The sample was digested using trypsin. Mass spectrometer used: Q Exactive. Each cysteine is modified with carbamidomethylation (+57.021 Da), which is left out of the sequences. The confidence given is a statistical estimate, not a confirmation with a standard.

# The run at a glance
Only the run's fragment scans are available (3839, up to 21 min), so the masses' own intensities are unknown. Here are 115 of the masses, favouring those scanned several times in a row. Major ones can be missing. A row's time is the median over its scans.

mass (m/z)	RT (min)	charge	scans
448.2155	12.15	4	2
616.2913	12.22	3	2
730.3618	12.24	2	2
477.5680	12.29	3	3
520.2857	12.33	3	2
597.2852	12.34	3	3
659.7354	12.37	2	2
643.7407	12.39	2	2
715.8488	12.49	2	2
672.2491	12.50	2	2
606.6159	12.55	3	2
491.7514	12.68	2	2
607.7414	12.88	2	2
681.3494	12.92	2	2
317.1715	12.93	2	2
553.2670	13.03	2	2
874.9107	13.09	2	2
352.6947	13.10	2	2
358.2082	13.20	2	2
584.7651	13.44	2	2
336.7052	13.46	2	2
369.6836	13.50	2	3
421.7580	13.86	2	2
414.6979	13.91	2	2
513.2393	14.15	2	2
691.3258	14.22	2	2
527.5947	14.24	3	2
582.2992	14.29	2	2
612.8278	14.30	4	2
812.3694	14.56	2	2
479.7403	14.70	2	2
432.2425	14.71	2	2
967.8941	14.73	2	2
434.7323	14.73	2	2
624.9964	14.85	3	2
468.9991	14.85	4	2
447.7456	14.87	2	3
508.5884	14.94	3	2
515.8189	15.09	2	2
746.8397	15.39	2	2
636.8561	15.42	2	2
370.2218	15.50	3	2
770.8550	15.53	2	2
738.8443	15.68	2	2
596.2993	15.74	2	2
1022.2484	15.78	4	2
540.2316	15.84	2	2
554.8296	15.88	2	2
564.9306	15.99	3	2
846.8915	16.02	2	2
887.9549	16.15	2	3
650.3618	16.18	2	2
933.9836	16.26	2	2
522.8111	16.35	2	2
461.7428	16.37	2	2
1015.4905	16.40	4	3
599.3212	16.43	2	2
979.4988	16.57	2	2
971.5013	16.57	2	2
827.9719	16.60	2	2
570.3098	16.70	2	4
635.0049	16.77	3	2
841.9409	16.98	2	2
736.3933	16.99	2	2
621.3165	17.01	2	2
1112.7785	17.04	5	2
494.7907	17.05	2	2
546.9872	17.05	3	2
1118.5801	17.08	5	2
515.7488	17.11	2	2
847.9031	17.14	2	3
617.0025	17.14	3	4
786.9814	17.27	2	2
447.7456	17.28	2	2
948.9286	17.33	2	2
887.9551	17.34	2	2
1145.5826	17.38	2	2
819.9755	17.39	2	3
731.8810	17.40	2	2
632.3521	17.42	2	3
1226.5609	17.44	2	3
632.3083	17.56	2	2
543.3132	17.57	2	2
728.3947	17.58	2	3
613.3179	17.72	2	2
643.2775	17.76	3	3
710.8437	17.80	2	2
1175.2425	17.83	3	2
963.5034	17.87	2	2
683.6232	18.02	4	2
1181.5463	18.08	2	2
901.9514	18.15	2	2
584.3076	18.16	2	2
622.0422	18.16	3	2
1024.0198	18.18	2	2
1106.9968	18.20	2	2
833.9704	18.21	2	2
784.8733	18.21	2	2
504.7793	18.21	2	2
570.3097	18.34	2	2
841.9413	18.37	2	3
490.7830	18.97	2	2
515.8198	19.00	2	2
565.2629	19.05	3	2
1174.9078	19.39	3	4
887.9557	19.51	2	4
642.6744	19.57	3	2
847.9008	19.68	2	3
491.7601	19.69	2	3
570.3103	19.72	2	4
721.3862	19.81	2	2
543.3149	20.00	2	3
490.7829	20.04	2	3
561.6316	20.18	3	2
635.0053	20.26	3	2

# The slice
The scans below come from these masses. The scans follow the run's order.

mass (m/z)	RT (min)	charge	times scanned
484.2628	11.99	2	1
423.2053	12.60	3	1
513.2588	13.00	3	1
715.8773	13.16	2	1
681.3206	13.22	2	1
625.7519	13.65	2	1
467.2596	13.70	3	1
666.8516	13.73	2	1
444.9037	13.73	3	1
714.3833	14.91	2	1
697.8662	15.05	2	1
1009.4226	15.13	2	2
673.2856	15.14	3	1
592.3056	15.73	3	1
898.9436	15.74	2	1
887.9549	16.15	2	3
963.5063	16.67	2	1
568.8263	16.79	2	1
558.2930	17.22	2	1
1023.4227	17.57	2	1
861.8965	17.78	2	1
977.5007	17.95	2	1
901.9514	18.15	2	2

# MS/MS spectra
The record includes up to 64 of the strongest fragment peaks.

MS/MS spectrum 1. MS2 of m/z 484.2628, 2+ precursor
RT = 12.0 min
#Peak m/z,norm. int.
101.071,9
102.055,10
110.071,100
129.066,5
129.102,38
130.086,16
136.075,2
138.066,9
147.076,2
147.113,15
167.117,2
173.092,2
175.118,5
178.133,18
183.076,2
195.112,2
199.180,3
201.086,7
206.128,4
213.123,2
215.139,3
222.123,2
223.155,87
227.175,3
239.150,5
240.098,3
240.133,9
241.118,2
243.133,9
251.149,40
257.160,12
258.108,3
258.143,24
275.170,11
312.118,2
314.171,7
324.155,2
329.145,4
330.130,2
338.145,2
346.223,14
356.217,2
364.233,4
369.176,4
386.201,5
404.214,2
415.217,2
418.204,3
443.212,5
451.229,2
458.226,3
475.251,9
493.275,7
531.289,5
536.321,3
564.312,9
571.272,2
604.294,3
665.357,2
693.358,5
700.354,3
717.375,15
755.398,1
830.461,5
Assignment: HILEAEQK, 99%
Assignments: 110.071 immonium H; 223.155 a2; 251.149 b2; 129.102 y1-18; 258.143 y2-17; 130.086 y1-17; 147.113 y1; 717.375 y6; 346.223 b3-18; 257.160 y2-18; 275.170 y2; 102.055 immonium E; 564.312 b5; 475.251 y4; 101.071 immonium Q; 243.133 internal-LE; 493.275 b4; 314.171 internal-LEA; 201.086 internal-EA; 386.201 y3-18; 830.461 y7; 693.358 b6; 443.212 internal-LEAE; 329.145 internal-AEQ; 364.233 b3; 227.175 internal-IL; 240.098 internal-EQ-18; 604.294 y5; 199.180 internal-IL-28; 258.108 internal-EQ; 215.139 internal-LE-28; 458.226 y4-17; 700.354 y6-17; 536.321 a5; 404.214 y3; 665.357 a6; 330.130 internal-EAE; 312.118 internal-EAE-18; 173.092 internal-EA-28; 356.217 internal-ILE; 183.076 internal-EA-18

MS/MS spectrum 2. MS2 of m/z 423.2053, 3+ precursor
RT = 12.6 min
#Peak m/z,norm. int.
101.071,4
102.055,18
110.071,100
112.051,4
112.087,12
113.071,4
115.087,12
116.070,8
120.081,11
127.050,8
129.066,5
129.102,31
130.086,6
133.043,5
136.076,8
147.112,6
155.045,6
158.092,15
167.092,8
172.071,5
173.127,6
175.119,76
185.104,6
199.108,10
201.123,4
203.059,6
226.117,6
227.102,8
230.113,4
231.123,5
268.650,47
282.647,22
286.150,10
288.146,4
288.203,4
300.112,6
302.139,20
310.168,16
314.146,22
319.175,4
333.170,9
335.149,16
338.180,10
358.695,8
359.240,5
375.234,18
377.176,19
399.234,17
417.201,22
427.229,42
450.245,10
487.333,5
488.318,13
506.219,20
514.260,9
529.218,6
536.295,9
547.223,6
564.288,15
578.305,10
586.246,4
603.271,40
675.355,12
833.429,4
Assignment: [+27.9949]-RELHTPESDR, 85%
Assignments: 110.071 immonium H; 175.119 y1; 427.229 b3; 603.271 y5; 282.647 b4^2; 314.146 b2; 417.201 precursor-18^3; 506.219 y4; 302.139 y5^2; 377.176 y3; 102.055 immonium E; 399.234 a3; 564.288 b4; 158.092 y1-17; 112.087 immonium R-17; 199.108 internal-TP; 286.150 a2; 333.170 b5^2; 536.295 a4; 227.102 internal-PE; 185.104 b1; 586.246 y5-17

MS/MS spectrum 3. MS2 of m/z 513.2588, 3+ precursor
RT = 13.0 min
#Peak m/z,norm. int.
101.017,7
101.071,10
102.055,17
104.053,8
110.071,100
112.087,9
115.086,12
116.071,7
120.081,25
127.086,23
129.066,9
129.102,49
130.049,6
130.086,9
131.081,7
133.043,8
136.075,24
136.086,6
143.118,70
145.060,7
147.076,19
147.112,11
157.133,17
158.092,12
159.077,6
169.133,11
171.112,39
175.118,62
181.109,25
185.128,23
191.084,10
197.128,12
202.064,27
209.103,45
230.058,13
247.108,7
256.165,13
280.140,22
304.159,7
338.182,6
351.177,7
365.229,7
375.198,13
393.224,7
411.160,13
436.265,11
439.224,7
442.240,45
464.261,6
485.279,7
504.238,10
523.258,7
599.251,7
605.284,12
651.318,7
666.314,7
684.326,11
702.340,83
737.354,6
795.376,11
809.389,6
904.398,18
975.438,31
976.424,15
Assignment: VALAAHASDPTEAER, 99%
Assignments: 110.071 immonium H; 702.340 y6; 143.118 a2; 175.118 y1; 209.103 internal-AH; 171.112 b2; 975.438 y9; 181.109 internal-AH-28; 185.128 internal-AL; 280.140 internal-AAH; 904.398 y8; 102.055 immonium E; 157.133 internal-AL-28; 411.160 internal-HASD; 375.198 y3; 256.165 internal-ALA; 158.092 y1-17; 605.284 y5; 684.326 y13^2; 504.238 y4; 112.087 immonium R-17; 304.159 y2; 393.224 internal-LAAH; 351.177 internal-AAHA; 131.081 internal-AS-28; 159.077 internal-AS

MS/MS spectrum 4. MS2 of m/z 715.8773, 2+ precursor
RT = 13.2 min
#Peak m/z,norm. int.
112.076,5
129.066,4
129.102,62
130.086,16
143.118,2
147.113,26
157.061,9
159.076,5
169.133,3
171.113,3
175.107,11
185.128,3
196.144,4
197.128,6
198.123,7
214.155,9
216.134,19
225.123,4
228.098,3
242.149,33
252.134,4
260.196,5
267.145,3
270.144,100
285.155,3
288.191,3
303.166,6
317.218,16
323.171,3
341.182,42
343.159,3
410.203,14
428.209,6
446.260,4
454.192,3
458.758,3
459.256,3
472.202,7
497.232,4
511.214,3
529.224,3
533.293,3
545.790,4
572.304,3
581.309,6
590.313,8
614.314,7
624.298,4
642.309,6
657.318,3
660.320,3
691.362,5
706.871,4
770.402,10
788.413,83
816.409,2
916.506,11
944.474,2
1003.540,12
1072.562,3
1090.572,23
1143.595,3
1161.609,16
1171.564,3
Assignment: [+27.9949]-QIASSKPTGSEGLK, 90%
Assignments: 270.144 b2; 788.413 y8; 129.102 y1-18; 341.182 b3; 242.149 a2; 147.113 y1; 1090.572 y11; 216.134 internal-SK; 1161.609 y12; 130.086 y1-17; 317.218 y3; 410.203 b4-18; 1003.540 y10; 916.506 y9; 770.402 y8-18; 157.061 b1; 590.313 y6; 198.123 internal-SK-18; 472.202 internal-PTGSE; 428.209 b4; 303.166 internal-SSK; 581.309 y12^2; 691.362 y7; 260.196 y2; 159.076 internal-AS; 497.232 b5-18; 545.790 y11^2; 706.871 precursor-18^2; 129.066 a1; 446.260 y4; 252.134 b2-18; 533.293 y5; 529.224 internal-PTGSEG; 185.128 internal-IA; 323.171 b3-18; 285.155 internal-SSK-18; 1143.595 y12-18; 171.113 internal-GL; 572.304 y6-18; 1171.564 b12; 343.159 internal-PTGS; 1072.562 y11-18; 458.758 y9^2; 143.118 internal-GL-28

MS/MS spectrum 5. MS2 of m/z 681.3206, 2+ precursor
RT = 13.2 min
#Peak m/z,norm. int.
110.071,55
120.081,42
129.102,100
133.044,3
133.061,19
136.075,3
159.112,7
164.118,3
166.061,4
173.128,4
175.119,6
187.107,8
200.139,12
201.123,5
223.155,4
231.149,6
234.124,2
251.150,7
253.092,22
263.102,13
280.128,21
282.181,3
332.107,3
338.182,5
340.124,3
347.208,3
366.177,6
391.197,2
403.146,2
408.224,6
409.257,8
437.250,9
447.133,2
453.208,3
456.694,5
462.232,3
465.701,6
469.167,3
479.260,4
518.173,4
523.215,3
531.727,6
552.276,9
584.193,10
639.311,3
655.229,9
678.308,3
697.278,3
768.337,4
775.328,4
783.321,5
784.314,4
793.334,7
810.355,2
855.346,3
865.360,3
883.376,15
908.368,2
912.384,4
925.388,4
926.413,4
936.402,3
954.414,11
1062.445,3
Assignment: VSIHDSEDAKFN, 99%
Assignments: 110.071 immonium H; 120.081 immonium F; 253.092 internal-HD; 280.128 y2; 133.061 y1; 883.376 b8; 263.102 y2-17; 200.139 internal-AK; 954.414 b9; 552.276 b5; 437.250 b4; 187.107 b2; 409.257 a4; 251.150 internal-IH; 793.334 y7-17; 159.112 a2; 408.224 y3; 366.177 internal-IHD; 531.727 y9^2; 201.123 internal-SI; 338.182 internal-SIH; 173.128 internal-SI-28; 925.388 y8; 223.155 internal-IH-28; 479.260 y4; 453.208 internal-SIHD; 332.107 internal-DSE; 462.232 y4-17; 469.167 internal-HDSE; 282.181 b3-18; 936.402 b9-18; 523.215 y9-17^2; 340.124 internal-HDS; 639.311 b6; 865.360 b8-18; 1062.445 y9; 347.208 internal-AKF; 447.133 internal-DSED; 391.197 y3-17; 403.146 internal-SEDA; 810.355 y7; 908.368 y8-17

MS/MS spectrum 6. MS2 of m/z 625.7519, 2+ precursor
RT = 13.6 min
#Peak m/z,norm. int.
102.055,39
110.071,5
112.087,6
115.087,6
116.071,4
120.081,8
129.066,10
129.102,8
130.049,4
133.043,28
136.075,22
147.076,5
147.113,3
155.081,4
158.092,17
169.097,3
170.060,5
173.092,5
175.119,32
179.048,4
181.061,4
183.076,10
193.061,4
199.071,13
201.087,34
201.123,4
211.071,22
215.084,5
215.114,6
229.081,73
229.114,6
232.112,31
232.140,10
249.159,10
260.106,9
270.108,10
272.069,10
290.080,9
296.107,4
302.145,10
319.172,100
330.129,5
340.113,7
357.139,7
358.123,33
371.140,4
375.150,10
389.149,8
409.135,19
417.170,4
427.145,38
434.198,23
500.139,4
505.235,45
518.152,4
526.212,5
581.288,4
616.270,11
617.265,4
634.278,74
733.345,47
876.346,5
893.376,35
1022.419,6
Assignment: [+27.9949]-EAECVEADSGR, 85%
Assignments: 319.172 y3; 634.278 y6; 229.081 b2; 733.345 y7; 505.235 y5; 102.055 immonium E; 893.376 y8; 201.087 a2; 358.123 b3; 175.119 y1; 232.112 internal-CV-28; 133.043 immonium C(cam); 434.198 y4; 211.071 b2-18; 158.092 y1-17; 616.270 y6-18; 232.140 y2; 272.069 internal-EC-18; 302.145 y3-17; 290.080 internal-EC; 260.106 internal-CV; 389.149 internal-ECV; 340.113 b3-18; 112.087 immonium R-17; 215.114 y2-17; 1022.419 y9; 876.346 y8-17; 330.129 a3; 417.170 y4-17; 130.049 a1; 518.152 b4; 500.139 b4-18; 371.140 internal-ECV-18

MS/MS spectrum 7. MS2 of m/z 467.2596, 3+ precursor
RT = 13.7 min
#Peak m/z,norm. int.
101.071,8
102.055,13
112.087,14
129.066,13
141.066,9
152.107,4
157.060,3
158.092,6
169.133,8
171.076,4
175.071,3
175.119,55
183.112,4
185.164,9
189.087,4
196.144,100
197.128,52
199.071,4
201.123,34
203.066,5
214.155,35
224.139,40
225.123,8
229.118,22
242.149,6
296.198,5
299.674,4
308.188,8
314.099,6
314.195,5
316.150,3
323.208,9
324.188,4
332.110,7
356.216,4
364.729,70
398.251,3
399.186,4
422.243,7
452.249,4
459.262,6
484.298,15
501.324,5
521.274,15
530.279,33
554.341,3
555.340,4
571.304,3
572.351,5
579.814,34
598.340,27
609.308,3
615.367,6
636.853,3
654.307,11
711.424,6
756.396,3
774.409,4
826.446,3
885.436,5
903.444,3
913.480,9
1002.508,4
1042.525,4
Assignment: QLVESDINGLRR, 99%
Assignments: 364.729 y6^2; 175.119 y1; 224.139 b2-18; 214.155 a2; 201.123 internal-VE-28; 579.814 y10^2; 530.279 y9^2; 598.340 y5-17; 229.118 internal-VE; 484.298 y4-17; 521.274 y9-18^2; 112.087 immonium R-17; 102.055 immonium E; 654.307 b6-18; 913.480 y8-17; 323.208 b3-18; 308.188 y5^2; 225.123 b2-17; 101.071 a1; 422.243 y7^2; 332.110 internal-ESD; 711.424 y6-17; 615.367 y5; 314.099 internal-ESD-18; 158.092 y1-17; 242.149 b2; 501.324 y4; 203.066 internal-SD; 314.195 y2-17; 356.216 y6-17^2; 299.674 y5-17^2; 324.188 b3-17; 1042.525 y9-17; 452.249 b4-18; 826.446 y7-17; 175.071 internal-SD-28; 316.150 internal-VES; 571.304 y10-17^2

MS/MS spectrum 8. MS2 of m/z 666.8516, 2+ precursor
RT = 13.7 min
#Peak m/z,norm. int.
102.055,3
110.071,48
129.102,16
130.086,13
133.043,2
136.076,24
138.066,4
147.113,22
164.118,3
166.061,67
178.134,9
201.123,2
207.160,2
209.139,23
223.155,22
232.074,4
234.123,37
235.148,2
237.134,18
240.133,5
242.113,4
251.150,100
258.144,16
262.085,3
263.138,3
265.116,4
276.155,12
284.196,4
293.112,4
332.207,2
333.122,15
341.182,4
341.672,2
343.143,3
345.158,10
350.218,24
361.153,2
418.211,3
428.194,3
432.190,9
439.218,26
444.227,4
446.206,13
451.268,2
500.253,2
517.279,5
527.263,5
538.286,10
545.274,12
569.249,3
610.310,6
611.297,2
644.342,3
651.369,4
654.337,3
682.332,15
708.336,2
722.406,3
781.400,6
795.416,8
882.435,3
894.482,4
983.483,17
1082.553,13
Assignment: IHVTCALVYEK, 99%
Assignments: 251.150 b2; 110.071 immonium H; 439.218 y3; 350.218 b3; 136.076 immonium Y; 209.139 internal-HV-28; 223.155 a2; 147.113 y1; 237.134 internal-HV; 983.483 y8; 129.102 y1-18; 258.144 y2-18; 682.332 b6; 333.122 internal-TCA; 446.206 internal-TCAL; 130.086 y1-17; 1082.553 y9; 276.155 y2; 538.286 y4; 345.158 internal-CAL; 432.190 internal-VTCA; 795.416 b7; 610.310 y10^2; 293.112 internal-YE; 894.482 b8; 444.227 internal-CALV; 265.116 internal-YE-28; 232.074 internal-CA; 651.369 y5; 284.196 internal-ALV; 262.085 internal-TC; 882.435 y7; 102.055 immonium E; 263.138 internal-VY; 343.143 internal-VTC-18; 654.337 a6; 722.406 y6; 361.153 internal-VTC; 332.207 b3-18; 611.297 b5; 201.123 internal-VT; 341.672 b6^2; 451.268 b4; 133.043 immonium C(cam)

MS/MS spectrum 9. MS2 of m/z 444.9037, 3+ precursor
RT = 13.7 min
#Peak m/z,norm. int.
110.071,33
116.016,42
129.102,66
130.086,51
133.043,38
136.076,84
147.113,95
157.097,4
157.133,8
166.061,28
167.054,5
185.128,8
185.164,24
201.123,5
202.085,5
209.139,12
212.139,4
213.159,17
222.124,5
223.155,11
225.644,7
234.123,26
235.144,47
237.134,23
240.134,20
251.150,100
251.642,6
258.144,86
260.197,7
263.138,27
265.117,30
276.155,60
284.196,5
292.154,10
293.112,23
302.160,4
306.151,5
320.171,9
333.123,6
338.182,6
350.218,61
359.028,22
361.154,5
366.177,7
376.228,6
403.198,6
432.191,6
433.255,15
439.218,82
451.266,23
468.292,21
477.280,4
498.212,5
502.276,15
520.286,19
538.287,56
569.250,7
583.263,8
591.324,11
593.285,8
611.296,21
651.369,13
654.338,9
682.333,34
The same neutral mass as scan 8, at another charge and at about the same time. Shared peaks include that scan's b4, b5, b6, y1, y2, y3, y4 and y5.
Assignment: IHVTCALVYEK, 99%
Assignments: 251.150 b2; 147.113 y1; 258.144 y2-18; 136.076 immonium Y; 439.218 y3; 129.102 y1-18; 350.218 b3; 276.155 y2; 538.287 y4; 130.086 y1-17; 235.144 internal-VY-28; 133.043 immonium C(cam); 682.333 b6; 110.071 immonium H; 265.117 internal-YE-28; 263.138 internal-VY; 185.164 internal-LV-28; 293.112 internal-YE; 451.266 b4; 237.134 internal-HV; 611.296 b5; 213.159 internal-LV; 433.255 b4-18; 651.369 y5; 209.139 internal-HV-28; 223.155 a2; 654.338 a6; 320.171 internal-HVT-18; 157.133 internal-AL-28; 593.285 b5-18; 185.128 internal-AL; 338.182 internal-HVT; 432.191 internal-VTCA; 333.123 internal-TCA; 498.212 internal-HVTC; 284.196 internal-ALV; 201.123 internal-VT; 306.151 b5^2; 361.154 internal-VTC

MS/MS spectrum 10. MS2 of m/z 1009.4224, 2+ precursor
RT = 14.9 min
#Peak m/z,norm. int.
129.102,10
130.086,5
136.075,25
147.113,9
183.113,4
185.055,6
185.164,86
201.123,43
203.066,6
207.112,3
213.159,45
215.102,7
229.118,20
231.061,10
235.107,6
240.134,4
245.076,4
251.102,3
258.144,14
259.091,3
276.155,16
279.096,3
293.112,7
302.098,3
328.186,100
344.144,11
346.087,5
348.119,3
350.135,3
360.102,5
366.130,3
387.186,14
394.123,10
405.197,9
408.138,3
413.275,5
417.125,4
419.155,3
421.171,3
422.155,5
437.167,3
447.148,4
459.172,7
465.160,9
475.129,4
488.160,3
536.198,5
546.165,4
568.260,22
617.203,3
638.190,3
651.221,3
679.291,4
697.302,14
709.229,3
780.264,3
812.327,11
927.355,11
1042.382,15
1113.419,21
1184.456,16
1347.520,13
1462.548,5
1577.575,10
Assignment: IVDLDDYAADDDEYEEK, 99%
Assignments: 328.186 b3; 185.164 a2; 213.159 b2; 201.123 internal-DL-28; 136.075 immonium Y; 568.260 y4; 1113.419 y9; 229.118 internal-DL; 1184.456 y10; 276.155 y2; 1042.382 y8; 387.186 y3-18; 697.302 y5; 258.144 y2-18; 1347.520 y11; 927.355 y7; 344.144 internal-DLD; 812.327 y6; 1577.575 y13; 394.123 internal-DDY; 129.102 y1-18; 231.061 internal-DD; 405.197 y3; 465.160 internal-DDYA; 147.113 y1; 293.112 internal-EY; 215.102 internal-VD; 459.172 internal-DLDD; 235.107 internal-YA; 203.066 internal-DD-28; 360.102 internal-DDE; 422.155 internal-EYE; 1462.548 y12; 346.087 internal-DDD; 130.086 y1-17; 475.129 internal-DDDE; 679.291 y5-18; 245.076 internal-DE; 417.125 internal-ADDD; 207.112 internal-YA-28; 408.138 internal-DEY; 302.098 internal-ADD; 279.096 internal-DY; 350.135 internal-DYA; 421.171 internal-DYAA; 251.102 internal-DY-28; 259.091 internal-EE

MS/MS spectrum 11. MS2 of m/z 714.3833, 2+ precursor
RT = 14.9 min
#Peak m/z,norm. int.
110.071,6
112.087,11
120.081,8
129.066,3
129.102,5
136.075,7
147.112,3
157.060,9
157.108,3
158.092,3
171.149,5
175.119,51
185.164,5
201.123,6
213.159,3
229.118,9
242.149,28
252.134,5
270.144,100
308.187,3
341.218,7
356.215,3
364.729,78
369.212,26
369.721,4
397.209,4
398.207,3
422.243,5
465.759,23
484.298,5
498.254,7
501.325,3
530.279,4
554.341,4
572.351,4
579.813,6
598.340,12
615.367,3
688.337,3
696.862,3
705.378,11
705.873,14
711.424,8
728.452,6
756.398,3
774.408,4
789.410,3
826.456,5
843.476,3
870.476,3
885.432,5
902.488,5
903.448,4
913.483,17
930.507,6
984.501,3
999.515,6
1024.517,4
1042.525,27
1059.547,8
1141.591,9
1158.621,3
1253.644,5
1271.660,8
Relative to scan 7, this peptide measures about 28.00 Da heavier. The peaks in common include scan 7's y1, y4, y5, y6^2, y7^2, y9^2 and y10^2. Moved by the same mass: scan 7's b2 to 270.144.
Assignment: [+27.9949]-QLVESDINGLRR, 90%
Assignments: 270.144 b2; 364.729 y6^2; 175.119 y1; 242.149 a2; 1042.525 y9-17; 369.212 b3; 465.759 y8^2; 913.483 y8-17; 705.873 precursor-17^2; 598.340 y5-17; 112.087 immonium R-17; 705.378 precursor-18^2; 1141.591 y10-17; 157.060 b1; 229.118 internal-VE; 1059.547 y9; 711.424 y6-17; 341.218 a3; 498.254 b4; 579.813 y10^2; 728.452 y6; 930.507 y8; 201.123 internal-VE-28; 484.298 y4-17; 1253.644 b11; 826.456 y7-17; 252.134 b2-18; 422.243 y7^2; 185.164 internal-LV-28; 530.279 y9^2; 1158.621 y10; 356.215 y6-17^2; 158.092 y1-17; 213.159 internal-LV; 501.325 y4; 615.367 y5; 843.476 y7; 129.066 a1; 157.108 y1-18

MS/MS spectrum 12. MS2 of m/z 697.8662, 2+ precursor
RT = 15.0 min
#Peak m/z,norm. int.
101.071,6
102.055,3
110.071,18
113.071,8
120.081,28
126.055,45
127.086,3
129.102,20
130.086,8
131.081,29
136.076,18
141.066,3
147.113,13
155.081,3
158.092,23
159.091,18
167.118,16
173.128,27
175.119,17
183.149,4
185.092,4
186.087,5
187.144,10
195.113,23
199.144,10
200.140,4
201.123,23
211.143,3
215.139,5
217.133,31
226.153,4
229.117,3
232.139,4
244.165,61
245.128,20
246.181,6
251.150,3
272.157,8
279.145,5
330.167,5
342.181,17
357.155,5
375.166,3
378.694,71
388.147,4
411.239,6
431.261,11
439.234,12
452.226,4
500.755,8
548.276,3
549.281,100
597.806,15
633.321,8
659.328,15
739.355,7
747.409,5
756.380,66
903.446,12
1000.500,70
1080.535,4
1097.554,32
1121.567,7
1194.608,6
Assignment: SLPPPFPPCNLR, 99%
Assignments: 549.281 y9^2; 378.694 y6^2; 1000.500 y8; 756.380 y6; 1097.554 y9; 217.133 internal-PF-28; 120.081 immonium F; 173.128 a2; 201.123 b2; 158.092 y1-17; 195.113 internal-PP; 245.128 internal-PF; 175.119 y1; 342.181 internal-PPF; 167.118 internal-PP-28; 659.328 y5; 597.806 y10^2; 439.234 internal-PPPF; 903.446 y7; 500.755 y8^2; 739.355 y6-17; 1194.608 y10; 452.226 y7^2; 183.149 internal-LP-28; 1080.535 y9-17; 211.143 internal-LP

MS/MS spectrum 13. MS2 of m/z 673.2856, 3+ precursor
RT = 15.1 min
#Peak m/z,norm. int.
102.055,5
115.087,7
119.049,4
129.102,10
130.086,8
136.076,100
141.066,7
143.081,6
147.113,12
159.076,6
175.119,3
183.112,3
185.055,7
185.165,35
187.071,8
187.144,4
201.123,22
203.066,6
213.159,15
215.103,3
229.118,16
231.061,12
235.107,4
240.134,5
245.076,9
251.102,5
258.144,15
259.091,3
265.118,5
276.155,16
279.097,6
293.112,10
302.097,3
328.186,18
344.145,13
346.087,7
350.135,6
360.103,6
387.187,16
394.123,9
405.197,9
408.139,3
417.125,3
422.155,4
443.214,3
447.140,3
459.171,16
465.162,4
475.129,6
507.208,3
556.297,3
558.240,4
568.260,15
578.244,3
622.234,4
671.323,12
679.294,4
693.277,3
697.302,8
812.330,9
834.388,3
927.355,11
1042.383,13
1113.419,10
The same neutral mass as scan 10, at another charge and at about the same time. The peaks in common include scan 10's y2, y3, y4, y5, y6, y7, y8 and y9.
Assignment: IVDLDDYAADDDEYEEK, 99%
Assignments: 136.076 immonium Y; 185.165 a2; 201.123 internal-DL-28; 328.186 b3; 276.155 y2; 459.171 internal-DLDD; 229.118 internal-DL; 387.187 y3-18; 213.159 b2; 258.144 y2-18; 568.260 y4; 344.145 internal-DLD; 1042.383 y8; 147.113 y1; 231.061 internal-DD; 671.323 b6; 927.355 y7; 129.102 y1-18; 1113.419 y9; 293.112 internal-EY; 394.123 internal-DDY; 405.197 y3; 245.076 internal-DE; 812.330 y6; 697.302 y5; 130.086 y1-17; 187.071 internal-AD; 115.087 internal-AA-28; 346.087 internal-DDD; 279.097 internal-DY; 360.103 internal-DDE; 475.129 internal-DDDE; 350.135 internal-DYA; 159.076 internal-AD-28; 143.081 internal-AA; 203.066 internal-DD-28; 265.118 internal-EY-28; 251.102 internal-DY-28; 102.055 immonium E; 465.162 internal-DDYA; 679.294 y5-18; 235.107 internal-YA; 422.155 internal-EYE; 302.097 internal-ADD; 408.139 internal-DEY; 507.208 internal-LDDY; 443.214 internal-VDLD; 556.297 b5; 215.103 internal-VD; 417.125 internal-ADDD; 259.091 internal-EE; 834.388 b7

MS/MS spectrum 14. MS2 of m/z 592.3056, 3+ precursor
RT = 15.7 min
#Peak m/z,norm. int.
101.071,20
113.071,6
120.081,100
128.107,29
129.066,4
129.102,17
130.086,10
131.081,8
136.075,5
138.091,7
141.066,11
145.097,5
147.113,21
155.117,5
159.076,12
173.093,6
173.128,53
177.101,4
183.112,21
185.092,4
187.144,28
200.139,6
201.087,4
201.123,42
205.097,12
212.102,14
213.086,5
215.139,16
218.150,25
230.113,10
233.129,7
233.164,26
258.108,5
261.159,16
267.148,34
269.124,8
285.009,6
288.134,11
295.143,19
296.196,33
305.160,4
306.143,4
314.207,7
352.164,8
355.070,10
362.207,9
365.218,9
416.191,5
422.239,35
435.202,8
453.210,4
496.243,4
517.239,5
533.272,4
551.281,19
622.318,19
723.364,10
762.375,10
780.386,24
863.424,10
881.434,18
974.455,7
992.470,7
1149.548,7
Assignment: VTIFFGTQTGTAEGFAK, 99%
Assignments: 120.081 immonium F; 173.128 a2; 201.123 b2; 422.239 y4; 267.148 internal-FF-28; 296.196 b3-18; 187.144 internal-TI-28; 233.164 internal-IF-28; 218.150 y2; 780.386 y8; 147.113 y1; 183.112 y3^2; 101.071 immonium Q; 551.281 y5; 295.143 internal-FF; 622.318 y6; 881.434 y9; 129.102 y1-18; 215.139 internal-TI; 261.159 internal-IF; 212.102 internal-TQ-18; 159.076 internal-GT; 205.097 internal-FG; 288.134 internal-FGT-18; 141.066 internal-GT-18; 762.375 y8-18; 130.086 y1-17; 230.113 internal-TQ; 723.364 y7; 863.424 y9-18; 365.218 y3; 362.207 internal-TIF; 131.081 internal-GT-28; 352.164 internal-FFG; 1149.548 y12-18; 992.470 y10-17; 314.207 b3; 200.139 y2-18; 173.093 internal-TA; 258.108 internal-AEG; 145.097 internal-TA-28; 177.101 internal-FG-28; 533.272 y5-18; 306.143 internal-FGT; 453.210 internal-FFGT; 201.087 internal-AE; 496.243 y10-18^2

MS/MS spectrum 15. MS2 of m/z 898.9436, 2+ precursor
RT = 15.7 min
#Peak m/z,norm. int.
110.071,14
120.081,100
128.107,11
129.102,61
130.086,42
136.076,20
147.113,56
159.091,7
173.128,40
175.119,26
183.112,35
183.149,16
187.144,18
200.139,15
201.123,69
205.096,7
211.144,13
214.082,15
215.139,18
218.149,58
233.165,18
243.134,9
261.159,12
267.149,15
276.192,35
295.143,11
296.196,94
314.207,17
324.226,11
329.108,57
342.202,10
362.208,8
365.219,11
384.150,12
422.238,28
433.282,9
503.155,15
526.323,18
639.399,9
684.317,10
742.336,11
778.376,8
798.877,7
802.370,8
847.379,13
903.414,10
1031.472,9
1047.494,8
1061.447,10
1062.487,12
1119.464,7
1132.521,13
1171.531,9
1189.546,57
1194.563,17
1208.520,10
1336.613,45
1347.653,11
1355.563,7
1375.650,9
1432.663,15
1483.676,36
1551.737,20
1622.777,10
Against scan 14, this peptide measures about 21.98 Da heavier. The peaks in common include that scan's b2, b3, y1, y2, y3 and y4. Shifted by that mass: scan 14's y8 to 802.370, y9 to 903.414.
Assignment: VTIFFGTQTGTAEGFAK with a sodium ion in place of a proton (+21.982 Da) (unlocalised), 90%
Assignments: 120.081 immonium F; 296.196 b3-18; 201.123 b2; 129.102 y1-18; 218.149 y2; 1189.546 y12; 147.113 y1; 1336.613 y13; 130.086 y1-17; 173.128 a2; 1483.676 y14; 183.112 b2-18; 422.238 y4; 187.144 internal-TI-28; 233.165 internal-IF-28; 215.139 internal-TI; 314.207 b3; 267.149 internal-FF-28; 200.139 y2-18; 1432.663 b14; 1132.521 y11; 261.159 internal-IF; 1347.653 a13; 742.336 y14^2; 365.219 y3; 295.143 internal-FF; 903.414 y9; 1375.650 b13; 1171.531 y12-18; 1031.472 y10; 362.208 internal-TIF; 802.370 y8; 205.096 internal-FG; 798.877 y15^2

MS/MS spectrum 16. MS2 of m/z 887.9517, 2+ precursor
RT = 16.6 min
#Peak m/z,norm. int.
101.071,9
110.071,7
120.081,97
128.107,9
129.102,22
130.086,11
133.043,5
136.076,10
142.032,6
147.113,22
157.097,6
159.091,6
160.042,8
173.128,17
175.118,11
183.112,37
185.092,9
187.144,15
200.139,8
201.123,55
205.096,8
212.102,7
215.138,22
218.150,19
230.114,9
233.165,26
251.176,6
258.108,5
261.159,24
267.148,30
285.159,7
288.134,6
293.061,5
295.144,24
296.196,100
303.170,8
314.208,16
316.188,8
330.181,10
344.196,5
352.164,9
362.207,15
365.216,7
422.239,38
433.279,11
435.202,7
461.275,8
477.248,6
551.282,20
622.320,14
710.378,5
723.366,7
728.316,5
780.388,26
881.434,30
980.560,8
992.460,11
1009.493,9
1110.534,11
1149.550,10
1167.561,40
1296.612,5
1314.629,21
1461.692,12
The same neutral mass as scan 14, in a different charge state. The peaks in common include that scan's y2, y3, y4, y5, y6, y7, y8 and y9.
Assignment: VTIFFGTQTGTAEGFAK, 99%
Assignments: 296.196 b3-18; 120.081 immonium F; 201.123 b2; 1167.561 y12; 422.239 y4; 183.112 b2-18; 881.434 y9; 267.148 internal-FF-28; 780.388 y8; 233.165 internal-IF-28; 295.144 internal-FF; 261.159 internal-IF; 147.113 y1; 129.102 y1-18; 215.138 internal-TI; 1314.629 y13; 551.282 y5; 218.150 y2; 173.128 a2; 314.208 b3; 362.207 internal-TIF; 187.144 internal-TI-28; 622.320 y6; 1461.692 y14; 1110.534 y11; 992.460 y10-17; 130.086 y1-17; 433.279 a4; 1149.550 y12-18; 352.164 internal-FFG; 1009.493 y10; 101.071 immonium Q; 230.114 internal-TQ; 461.275 b4; 205.096 internal-FG; 200.139 y2-18; 723.366 y7; 365.216 y3; 212.102 internal-TQ-18; 258.108 internal-AEG; 344.196 internal-TIF-18; 1296.612 y13-18

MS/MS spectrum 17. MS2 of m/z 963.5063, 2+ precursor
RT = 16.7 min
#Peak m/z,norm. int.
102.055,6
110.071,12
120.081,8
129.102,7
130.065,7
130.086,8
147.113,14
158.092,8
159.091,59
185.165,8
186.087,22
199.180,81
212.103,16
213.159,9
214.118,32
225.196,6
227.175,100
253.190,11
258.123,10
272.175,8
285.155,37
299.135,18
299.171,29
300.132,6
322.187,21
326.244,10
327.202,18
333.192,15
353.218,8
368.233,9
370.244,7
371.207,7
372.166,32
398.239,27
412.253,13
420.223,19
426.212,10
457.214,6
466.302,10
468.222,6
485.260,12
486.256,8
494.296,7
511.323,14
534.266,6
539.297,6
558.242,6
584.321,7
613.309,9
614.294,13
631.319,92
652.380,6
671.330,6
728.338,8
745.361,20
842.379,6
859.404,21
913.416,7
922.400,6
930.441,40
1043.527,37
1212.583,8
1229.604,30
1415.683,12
Assignment: ILVNAWWLANNPNSWK, 99%
Assignments: 227.175 b2; 631.319 y5; 199.180 a2; 159.091 immonium W; 930.441 y8; 285.155 internal-VNA; 1043.527 y9; 214.118 internal-VN; 372.166 internal-NAW; 1229.604 y10; 299.171 internal-LAN; 398.239 internal-LVNA; 186.087 internal-NA; 859.404 y7; 745.361 y6; 420.223 y3; 299.135 internal-PNS; 327.202 internal-LVN; 212.103 internal-NP; 333.192 y2; 511.323 b5; 147.113 y1; 614.294 y5-17; 1415.683 y11; 258.123 internal-AW; 326.244 b3; 613.309 y5-18; 213.159 internal-LV; 185.165 internal-LV-28; 1212.583 y10-17; 130.086 y1-17; 158.092 internal-NA-28; 728.338 y6-17; 371.207 internal-WLA; 494.296 b5-17; 129.102 y1-18; 913.416 y8-17; 842.379 y7-17; 300.132 internal-ANN; 558.242 internal-NAWW; 457.214 y8-17^2; 534.266 y4

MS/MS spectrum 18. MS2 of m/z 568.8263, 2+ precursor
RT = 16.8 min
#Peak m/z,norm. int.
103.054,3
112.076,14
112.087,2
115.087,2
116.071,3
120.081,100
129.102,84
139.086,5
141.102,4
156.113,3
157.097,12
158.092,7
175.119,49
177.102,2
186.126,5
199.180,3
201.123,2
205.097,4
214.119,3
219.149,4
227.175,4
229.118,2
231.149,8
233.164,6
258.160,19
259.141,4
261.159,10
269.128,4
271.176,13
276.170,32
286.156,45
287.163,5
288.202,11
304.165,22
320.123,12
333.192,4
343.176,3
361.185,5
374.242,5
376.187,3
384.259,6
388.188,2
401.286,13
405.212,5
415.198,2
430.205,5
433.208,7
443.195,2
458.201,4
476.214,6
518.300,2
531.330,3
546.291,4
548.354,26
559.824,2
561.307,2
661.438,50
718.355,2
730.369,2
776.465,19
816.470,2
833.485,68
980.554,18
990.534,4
Assignment: [+27.9949]-KFGDLFLLR, 90%
Assignments: 120.081 immonium F; 129.102 a1; 833.485 y7; 661.438 y5; 175.119 y1; 286.156 b2-18; 276.170 a2; 548.354 y4; 304.165 b2; 776.465 y6; 980.554 y8; 401.286 y3; 271.176 y2-17; 320.123 internal-FGD; 157.097 b1; 288.202 y2; 261.159 internal-LF; 433.208 internal-FGDL; 158.092 y1-17; 384.259 y3-17; 476.214 b4; 233.164 internal-LF-28; 374.242 internal-LFL; 361.185 b3; 333.192 a3; 227.175 internal-LL; 205.097 internal-FG; 458.201 b4-18; 376.187 internal-DLF; 199.180 internal-LL-28; 343.176 b3-18; 531.330 y4-17; 229.118 internal-DL; 112.087 immonium R-17; 177.102 internal-FG-28; 559.824 precursor-18^2; 201.123 internal-DL-28; 718.355 b6-18

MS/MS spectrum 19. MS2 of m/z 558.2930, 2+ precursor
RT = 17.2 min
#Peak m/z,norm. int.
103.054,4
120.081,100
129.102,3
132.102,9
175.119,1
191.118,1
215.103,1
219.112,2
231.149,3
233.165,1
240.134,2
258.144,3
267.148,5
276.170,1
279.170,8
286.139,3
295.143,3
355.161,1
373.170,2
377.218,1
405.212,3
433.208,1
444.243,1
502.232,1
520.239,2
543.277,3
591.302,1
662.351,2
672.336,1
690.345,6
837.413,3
Assignment: KEDVAFFFL, 99%
Assignments: 120.081 immonium F; 132.102 y1; 279.170 y2; 690.345 b6; 267.148 internal-FF-28; 286.139 internal-DVA; 543.277 b5; 837.413 b7; 258.144 b2; 295.143 internal-FF; 373.170 b3; 662.351 a6; 219.112 internal-AF; 240.134 b2-18; 433.208 internal-DVAF; 355.161 b3-18; 215.103 internal-DV; 191.118 internal-AF-28; 672.336 b6-18

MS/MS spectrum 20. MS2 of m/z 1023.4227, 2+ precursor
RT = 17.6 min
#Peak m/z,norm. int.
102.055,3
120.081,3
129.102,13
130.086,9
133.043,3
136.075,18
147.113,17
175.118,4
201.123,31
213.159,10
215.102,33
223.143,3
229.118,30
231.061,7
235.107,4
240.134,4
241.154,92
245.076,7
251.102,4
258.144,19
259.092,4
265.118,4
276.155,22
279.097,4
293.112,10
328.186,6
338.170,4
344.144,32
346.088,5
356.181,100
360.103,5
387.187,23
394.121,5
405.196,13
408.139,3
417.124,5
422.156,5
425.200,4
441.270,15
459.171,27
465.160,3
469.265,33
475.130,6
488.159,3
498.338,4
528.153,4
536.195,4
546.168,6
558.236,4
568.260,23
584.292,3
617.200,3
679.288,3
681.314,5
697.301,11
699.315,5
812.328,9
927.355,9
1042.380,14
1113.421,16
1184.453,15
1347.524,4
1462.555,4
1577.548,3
Against scan 13, this peptide measures about 28.00 Da heavier. Shared peaks include scan 13's y2, y3, y4, y5, y6, y7, y8 and y9. Shifted by that mass: scan 13's b2 to 241.154, b3 to 356.181, b5 to 584.292, b6 to 699.315.
Assignment: [+27.9949]-IVDLDDYAADDDEYEEK, 80%
Assignments: 356.181 b3; 241.154 b2; 469.265 b4; 215.102 internal-VD; 344.144 internal-DLD; 201.123 internal-DL-28; 229.118 internal-DL; 459.171 internal-DLDD; 568.260 y4; 387.187 y3-18; 276.155 y2; 258.144 y2-18; 136.075 immonium Y; 147.113 y1; 1113.421 y9; 441.270 a4; 1184.453 y10; 1042.380 y8; 129.102 y1-18; 405.196 y3; 697.301 y5; 213.159 a2; 293.112 internal-EY; 927.355 y7; 130.086 y1-17; 812.328 y6; 245.076 internal-DE; 231.061 internal-DD; 475.130 internal-DDDE; 328.186 a3; 346.088 internal-DDD; 360.103 internal-DDE; 681.314 b6-18; 417.124 internal-ADDD; 699.315 b6; 422.156 internal-EYE; 394.121 internal-DDY; 338.170 b3-18; 1347.524 y11; 251.102 internal-DY-28; 1462.555 y12; 265.118 internal-EY-28; 235.107 internal-YA; 279.097 internal-DY; 259.092 internal-EE; 223.143 b2-18; 679.288 y5-18; 465.160 internal-DDYA; 408.139 internal-DEY; 102.055 immonium E; 584.292 b5

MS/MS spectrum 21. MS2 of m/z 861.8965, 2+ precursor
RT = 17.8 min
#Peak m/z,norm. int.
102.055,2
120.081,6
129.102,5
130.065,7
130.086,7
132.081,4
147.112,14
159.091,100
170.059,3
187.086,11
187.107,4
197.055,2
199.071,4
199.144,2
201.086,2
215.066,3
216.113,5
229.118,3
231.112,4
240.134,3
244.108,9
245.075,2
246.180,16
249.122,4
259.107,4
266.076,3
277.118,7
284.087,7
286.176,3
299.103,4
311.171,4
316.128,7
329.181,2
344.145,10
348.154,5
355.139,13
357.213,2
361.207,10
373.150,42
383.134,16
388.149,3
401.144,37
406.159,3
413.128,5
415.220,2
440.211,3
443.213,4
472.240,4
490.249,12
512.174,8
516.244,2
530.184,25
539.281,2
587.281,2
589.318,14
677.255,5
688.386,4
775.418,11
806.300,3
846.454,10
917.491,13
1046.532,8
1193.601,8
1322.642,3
Assignment: [+27.9949]-EGWEFEAASVVEDVK, 85%
Assignments: 159.091 immonium W; 373.150 a3; 401.144 b3; 530.184 b4; 383.134 b3-18; 246.180 y2; 589.318 y5; 147.112 y1; 917.491 y9; 490.249 y4; 775.418 y7; 361.207 y3; 846.454 y8; 344.145 internal-VED; 244.108 internal-GW; 1046.532 y10; 1193.601 y11; 512.174 b4-18; 130.086 y1-17; 277.118 internal-EF; 316.128 internal-WE; 120.081 immonium F; 216.113 internal-GW-28; 129.102 y1-18; 348.154 internal-FEA; 677.255 b5; 688.386 y6; 187.107 internal-SV; 472.240 y4-18; 259.107 internal-EF-18; 443.213 internal-VVED; 249.122 internal-EF-28; 215.066 b2; 388.149 internal-EFE-18; 1322.642 y12; 806.300 b6; 229.118 internal-VE; 406.159 internal-EFE; 286.176 internal-SVV; 357.213 internal-ASVV; 415.220 y8-17^2; 197.055 b2-18; 102.055 immonium E; 329.181 internal-AASV; 201.086 internal-EA; 245.075 internal-ED; 199.144 internal-VV

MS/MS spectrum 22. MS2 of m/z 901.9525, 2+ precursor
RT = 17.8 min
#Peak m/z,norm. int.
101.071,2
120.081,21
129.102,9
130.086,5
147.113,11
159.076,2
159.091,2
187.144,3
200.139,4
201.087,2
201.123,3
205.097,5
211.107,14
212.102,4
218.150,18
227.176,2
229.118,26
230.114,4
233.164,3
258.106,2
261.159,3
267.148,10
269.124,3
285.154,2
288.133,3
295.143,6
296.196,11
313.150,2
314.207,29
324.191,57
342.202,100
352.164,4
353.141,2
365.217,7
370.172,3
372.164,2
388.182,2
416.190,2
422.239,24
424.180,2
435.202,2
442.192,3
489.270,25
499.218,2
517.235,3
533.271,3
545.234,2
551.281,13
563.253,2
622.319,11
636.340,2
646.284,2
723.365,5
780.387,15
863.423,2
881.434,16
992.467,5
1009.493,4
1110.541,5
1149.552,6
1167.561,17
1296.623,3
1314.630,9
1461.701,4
Against scan 14, the neutral mass is about 28.00 Da heavier. Recurring here: scan 14's y2, y3, y4, y5, y6, y7, y8 and y9. Moved by the same mass: scan 14's b2 to 229.118, b3 to 342.202.
Assignment: [+27.9949]-VTIFFGTQTGTAEGFAK, 90%
Assignments: 342.202 b3; 324.191 b3-18; 314.207 a3; 229.118 b2; 489.270 b4; 422.239 y4; 120.081 immonium F; 218.150 y2; 1167.561 y12; 881.434 y9; 780.387 y8; 211.107 b2-18; 551.281 y5; 147.113 y1; 622.319 y6; 267.148 internal-FF-28; 129.102 y1-18; 1314.630 y13; 365.217 y3; 295.143 internal-FF; 1149.552 y12-18; 130.086 y1-17; 723.365 y7; 992.467 y10-17; 1110.541 y11; 205.097 internal-FG; 230.114 internal-TQ; 1009.493 y10; 212.102 internal-TQ-18; 1461.701 y14; 200.139 y2-18; 352.164 internal-FFG; 1296.623 y13-18; 233.164 internal-IF-28; 261.159 internal-IF; 533.271 y5-18; 201.123 a2; 258.106 internal-AEG; 201.087 internal-AE; 388.182 internal-GTQT; 101.071 immonium Q; 863.423 y9-18; 636.340 b5; 159.076 internal-GT

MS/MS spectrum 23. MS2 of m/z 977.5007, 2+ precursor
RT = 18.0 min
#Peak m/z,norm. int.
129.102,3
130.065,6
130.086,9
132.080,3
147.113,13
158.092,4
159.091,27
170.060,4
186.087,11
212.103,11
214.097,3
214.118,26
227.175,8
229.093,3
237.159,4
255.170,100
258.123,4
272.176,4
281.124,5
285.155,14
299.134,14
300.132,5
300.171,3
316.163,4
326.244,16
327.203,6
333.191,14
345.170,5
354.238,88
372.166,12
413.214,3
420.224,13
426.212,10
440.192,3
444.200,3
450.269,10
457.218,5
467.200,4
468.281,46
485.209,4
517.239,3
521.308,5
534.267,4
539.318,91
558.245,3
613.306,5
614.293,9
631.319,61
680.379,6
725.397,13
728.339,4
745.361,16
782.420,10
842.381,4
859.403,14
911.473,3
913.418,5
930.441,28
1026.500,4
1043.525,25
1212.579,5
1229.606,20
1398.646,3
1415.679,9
Against scan 17, this peptide measures about 27.99 Da heavier. Shared peaks include scan 17's y4, y5, y6, y7, y8, y9, y10 and y11. Moved by the same mass: scan 17's b2 to 255.170, b3 to 354.238, b5 to 539.318.
Assignment: [+27.9949]-ILVNAWWLANNPNSWK, 90%
Assignments: 255.170 b2; 539.318 b5; 354.238 b3; 631.319 y5; 468.281 b4; 930.441 y8; 159.091 immonium W; 214.118 internal-VN; 1043.525 y9; 1229.606 y10; 745.361 y6; 326.244 a3; 299.134 internal-PNS; 285.155 internal-VNA; 859.403 y7; 333.191 y2; 420.224 y3; 147.113 y1; 725.397 b6; 372.166 internal-NAW; 212.103 internal-NP; 186.087 internal-NA; 450.269 b4-18; 130.086 y1-17; 614.293 y5-17; 1415.679 y11; 227.175 a2; 327.203 internal-LVN; 521.308 b5-18; 913.418 y8-17; 281.124 internal-PNS-18; 1212.579 y10-17; 613.306 y5-18; 300.132 internal-ANN; 1026.500 y9-17; 842.381 y7-17; 534.267 y4; 728.339 y6-17; 158.092 internal-NA-28; 316.163 y2-17; 272.176 internal-WL-28; 237.159 b2-18; 258.123 internal-AW; 129.102 y1-18; 300.171 internal-WL; 229.093 internal-NN; 911.473 b7; 1398.646 y11-17; 444.200 internal-AWW; 413.214 internal-LANN; 517.239 y4-17; 558.245 internal-NAWW

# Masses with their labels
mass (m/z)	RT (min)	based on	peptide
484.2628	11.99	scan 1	HILEAEQK
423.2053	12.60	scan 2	[+27.9949]-RELHTPESDR
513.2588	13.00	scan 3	VALAAHASDPTEAER
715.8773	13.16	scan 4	[+27.9949]-QIASSKPTGSEGLK
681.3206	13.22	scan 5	VSIHDSEDAKFN
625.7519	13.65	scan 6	[+27.9949]-EAECVEADSGR
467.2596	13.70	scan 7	QLVESDINGLRR
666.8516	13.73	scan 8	IHVTCALVYEK
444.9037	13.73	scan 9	IHVTCALVYEK
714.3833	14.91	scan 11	[+27.9949]-QLVESDINGLRR
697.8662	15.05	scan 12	SLPPPFPPCNLR
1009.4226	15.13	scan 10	IVDLDDYAADDDEYEEK
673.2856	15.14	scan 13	IVDLDDYAADDDEYEEK
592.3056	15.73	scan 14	VTIFFGTQTGTAEGFAK
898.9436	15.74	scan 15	VTIFFGTQTGTAEGFAK plus a sodium ion in place of a proton (+21.982 Da), site not determined
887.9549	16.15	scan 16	VTIFFGTQTGTAEGFAK
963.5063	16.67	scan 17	ILVNAWWLANNPNSWK
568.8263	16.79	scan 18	[+27.9949]-KFGDLFLLR
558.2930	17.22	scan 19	KEDVAFFFL
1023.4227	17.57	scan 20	[+27.9949]-IVDLDDYAADDDEYEEK (uncertain)
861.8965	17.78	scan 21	[+27.9949]-EGWEFEAASVVEDVK
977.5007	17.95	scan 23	[+27.9949]-ILVNAWWLANNPNSWK
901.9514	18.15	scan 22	[+27.9949]-VTIFFGTQTGTAEGFAK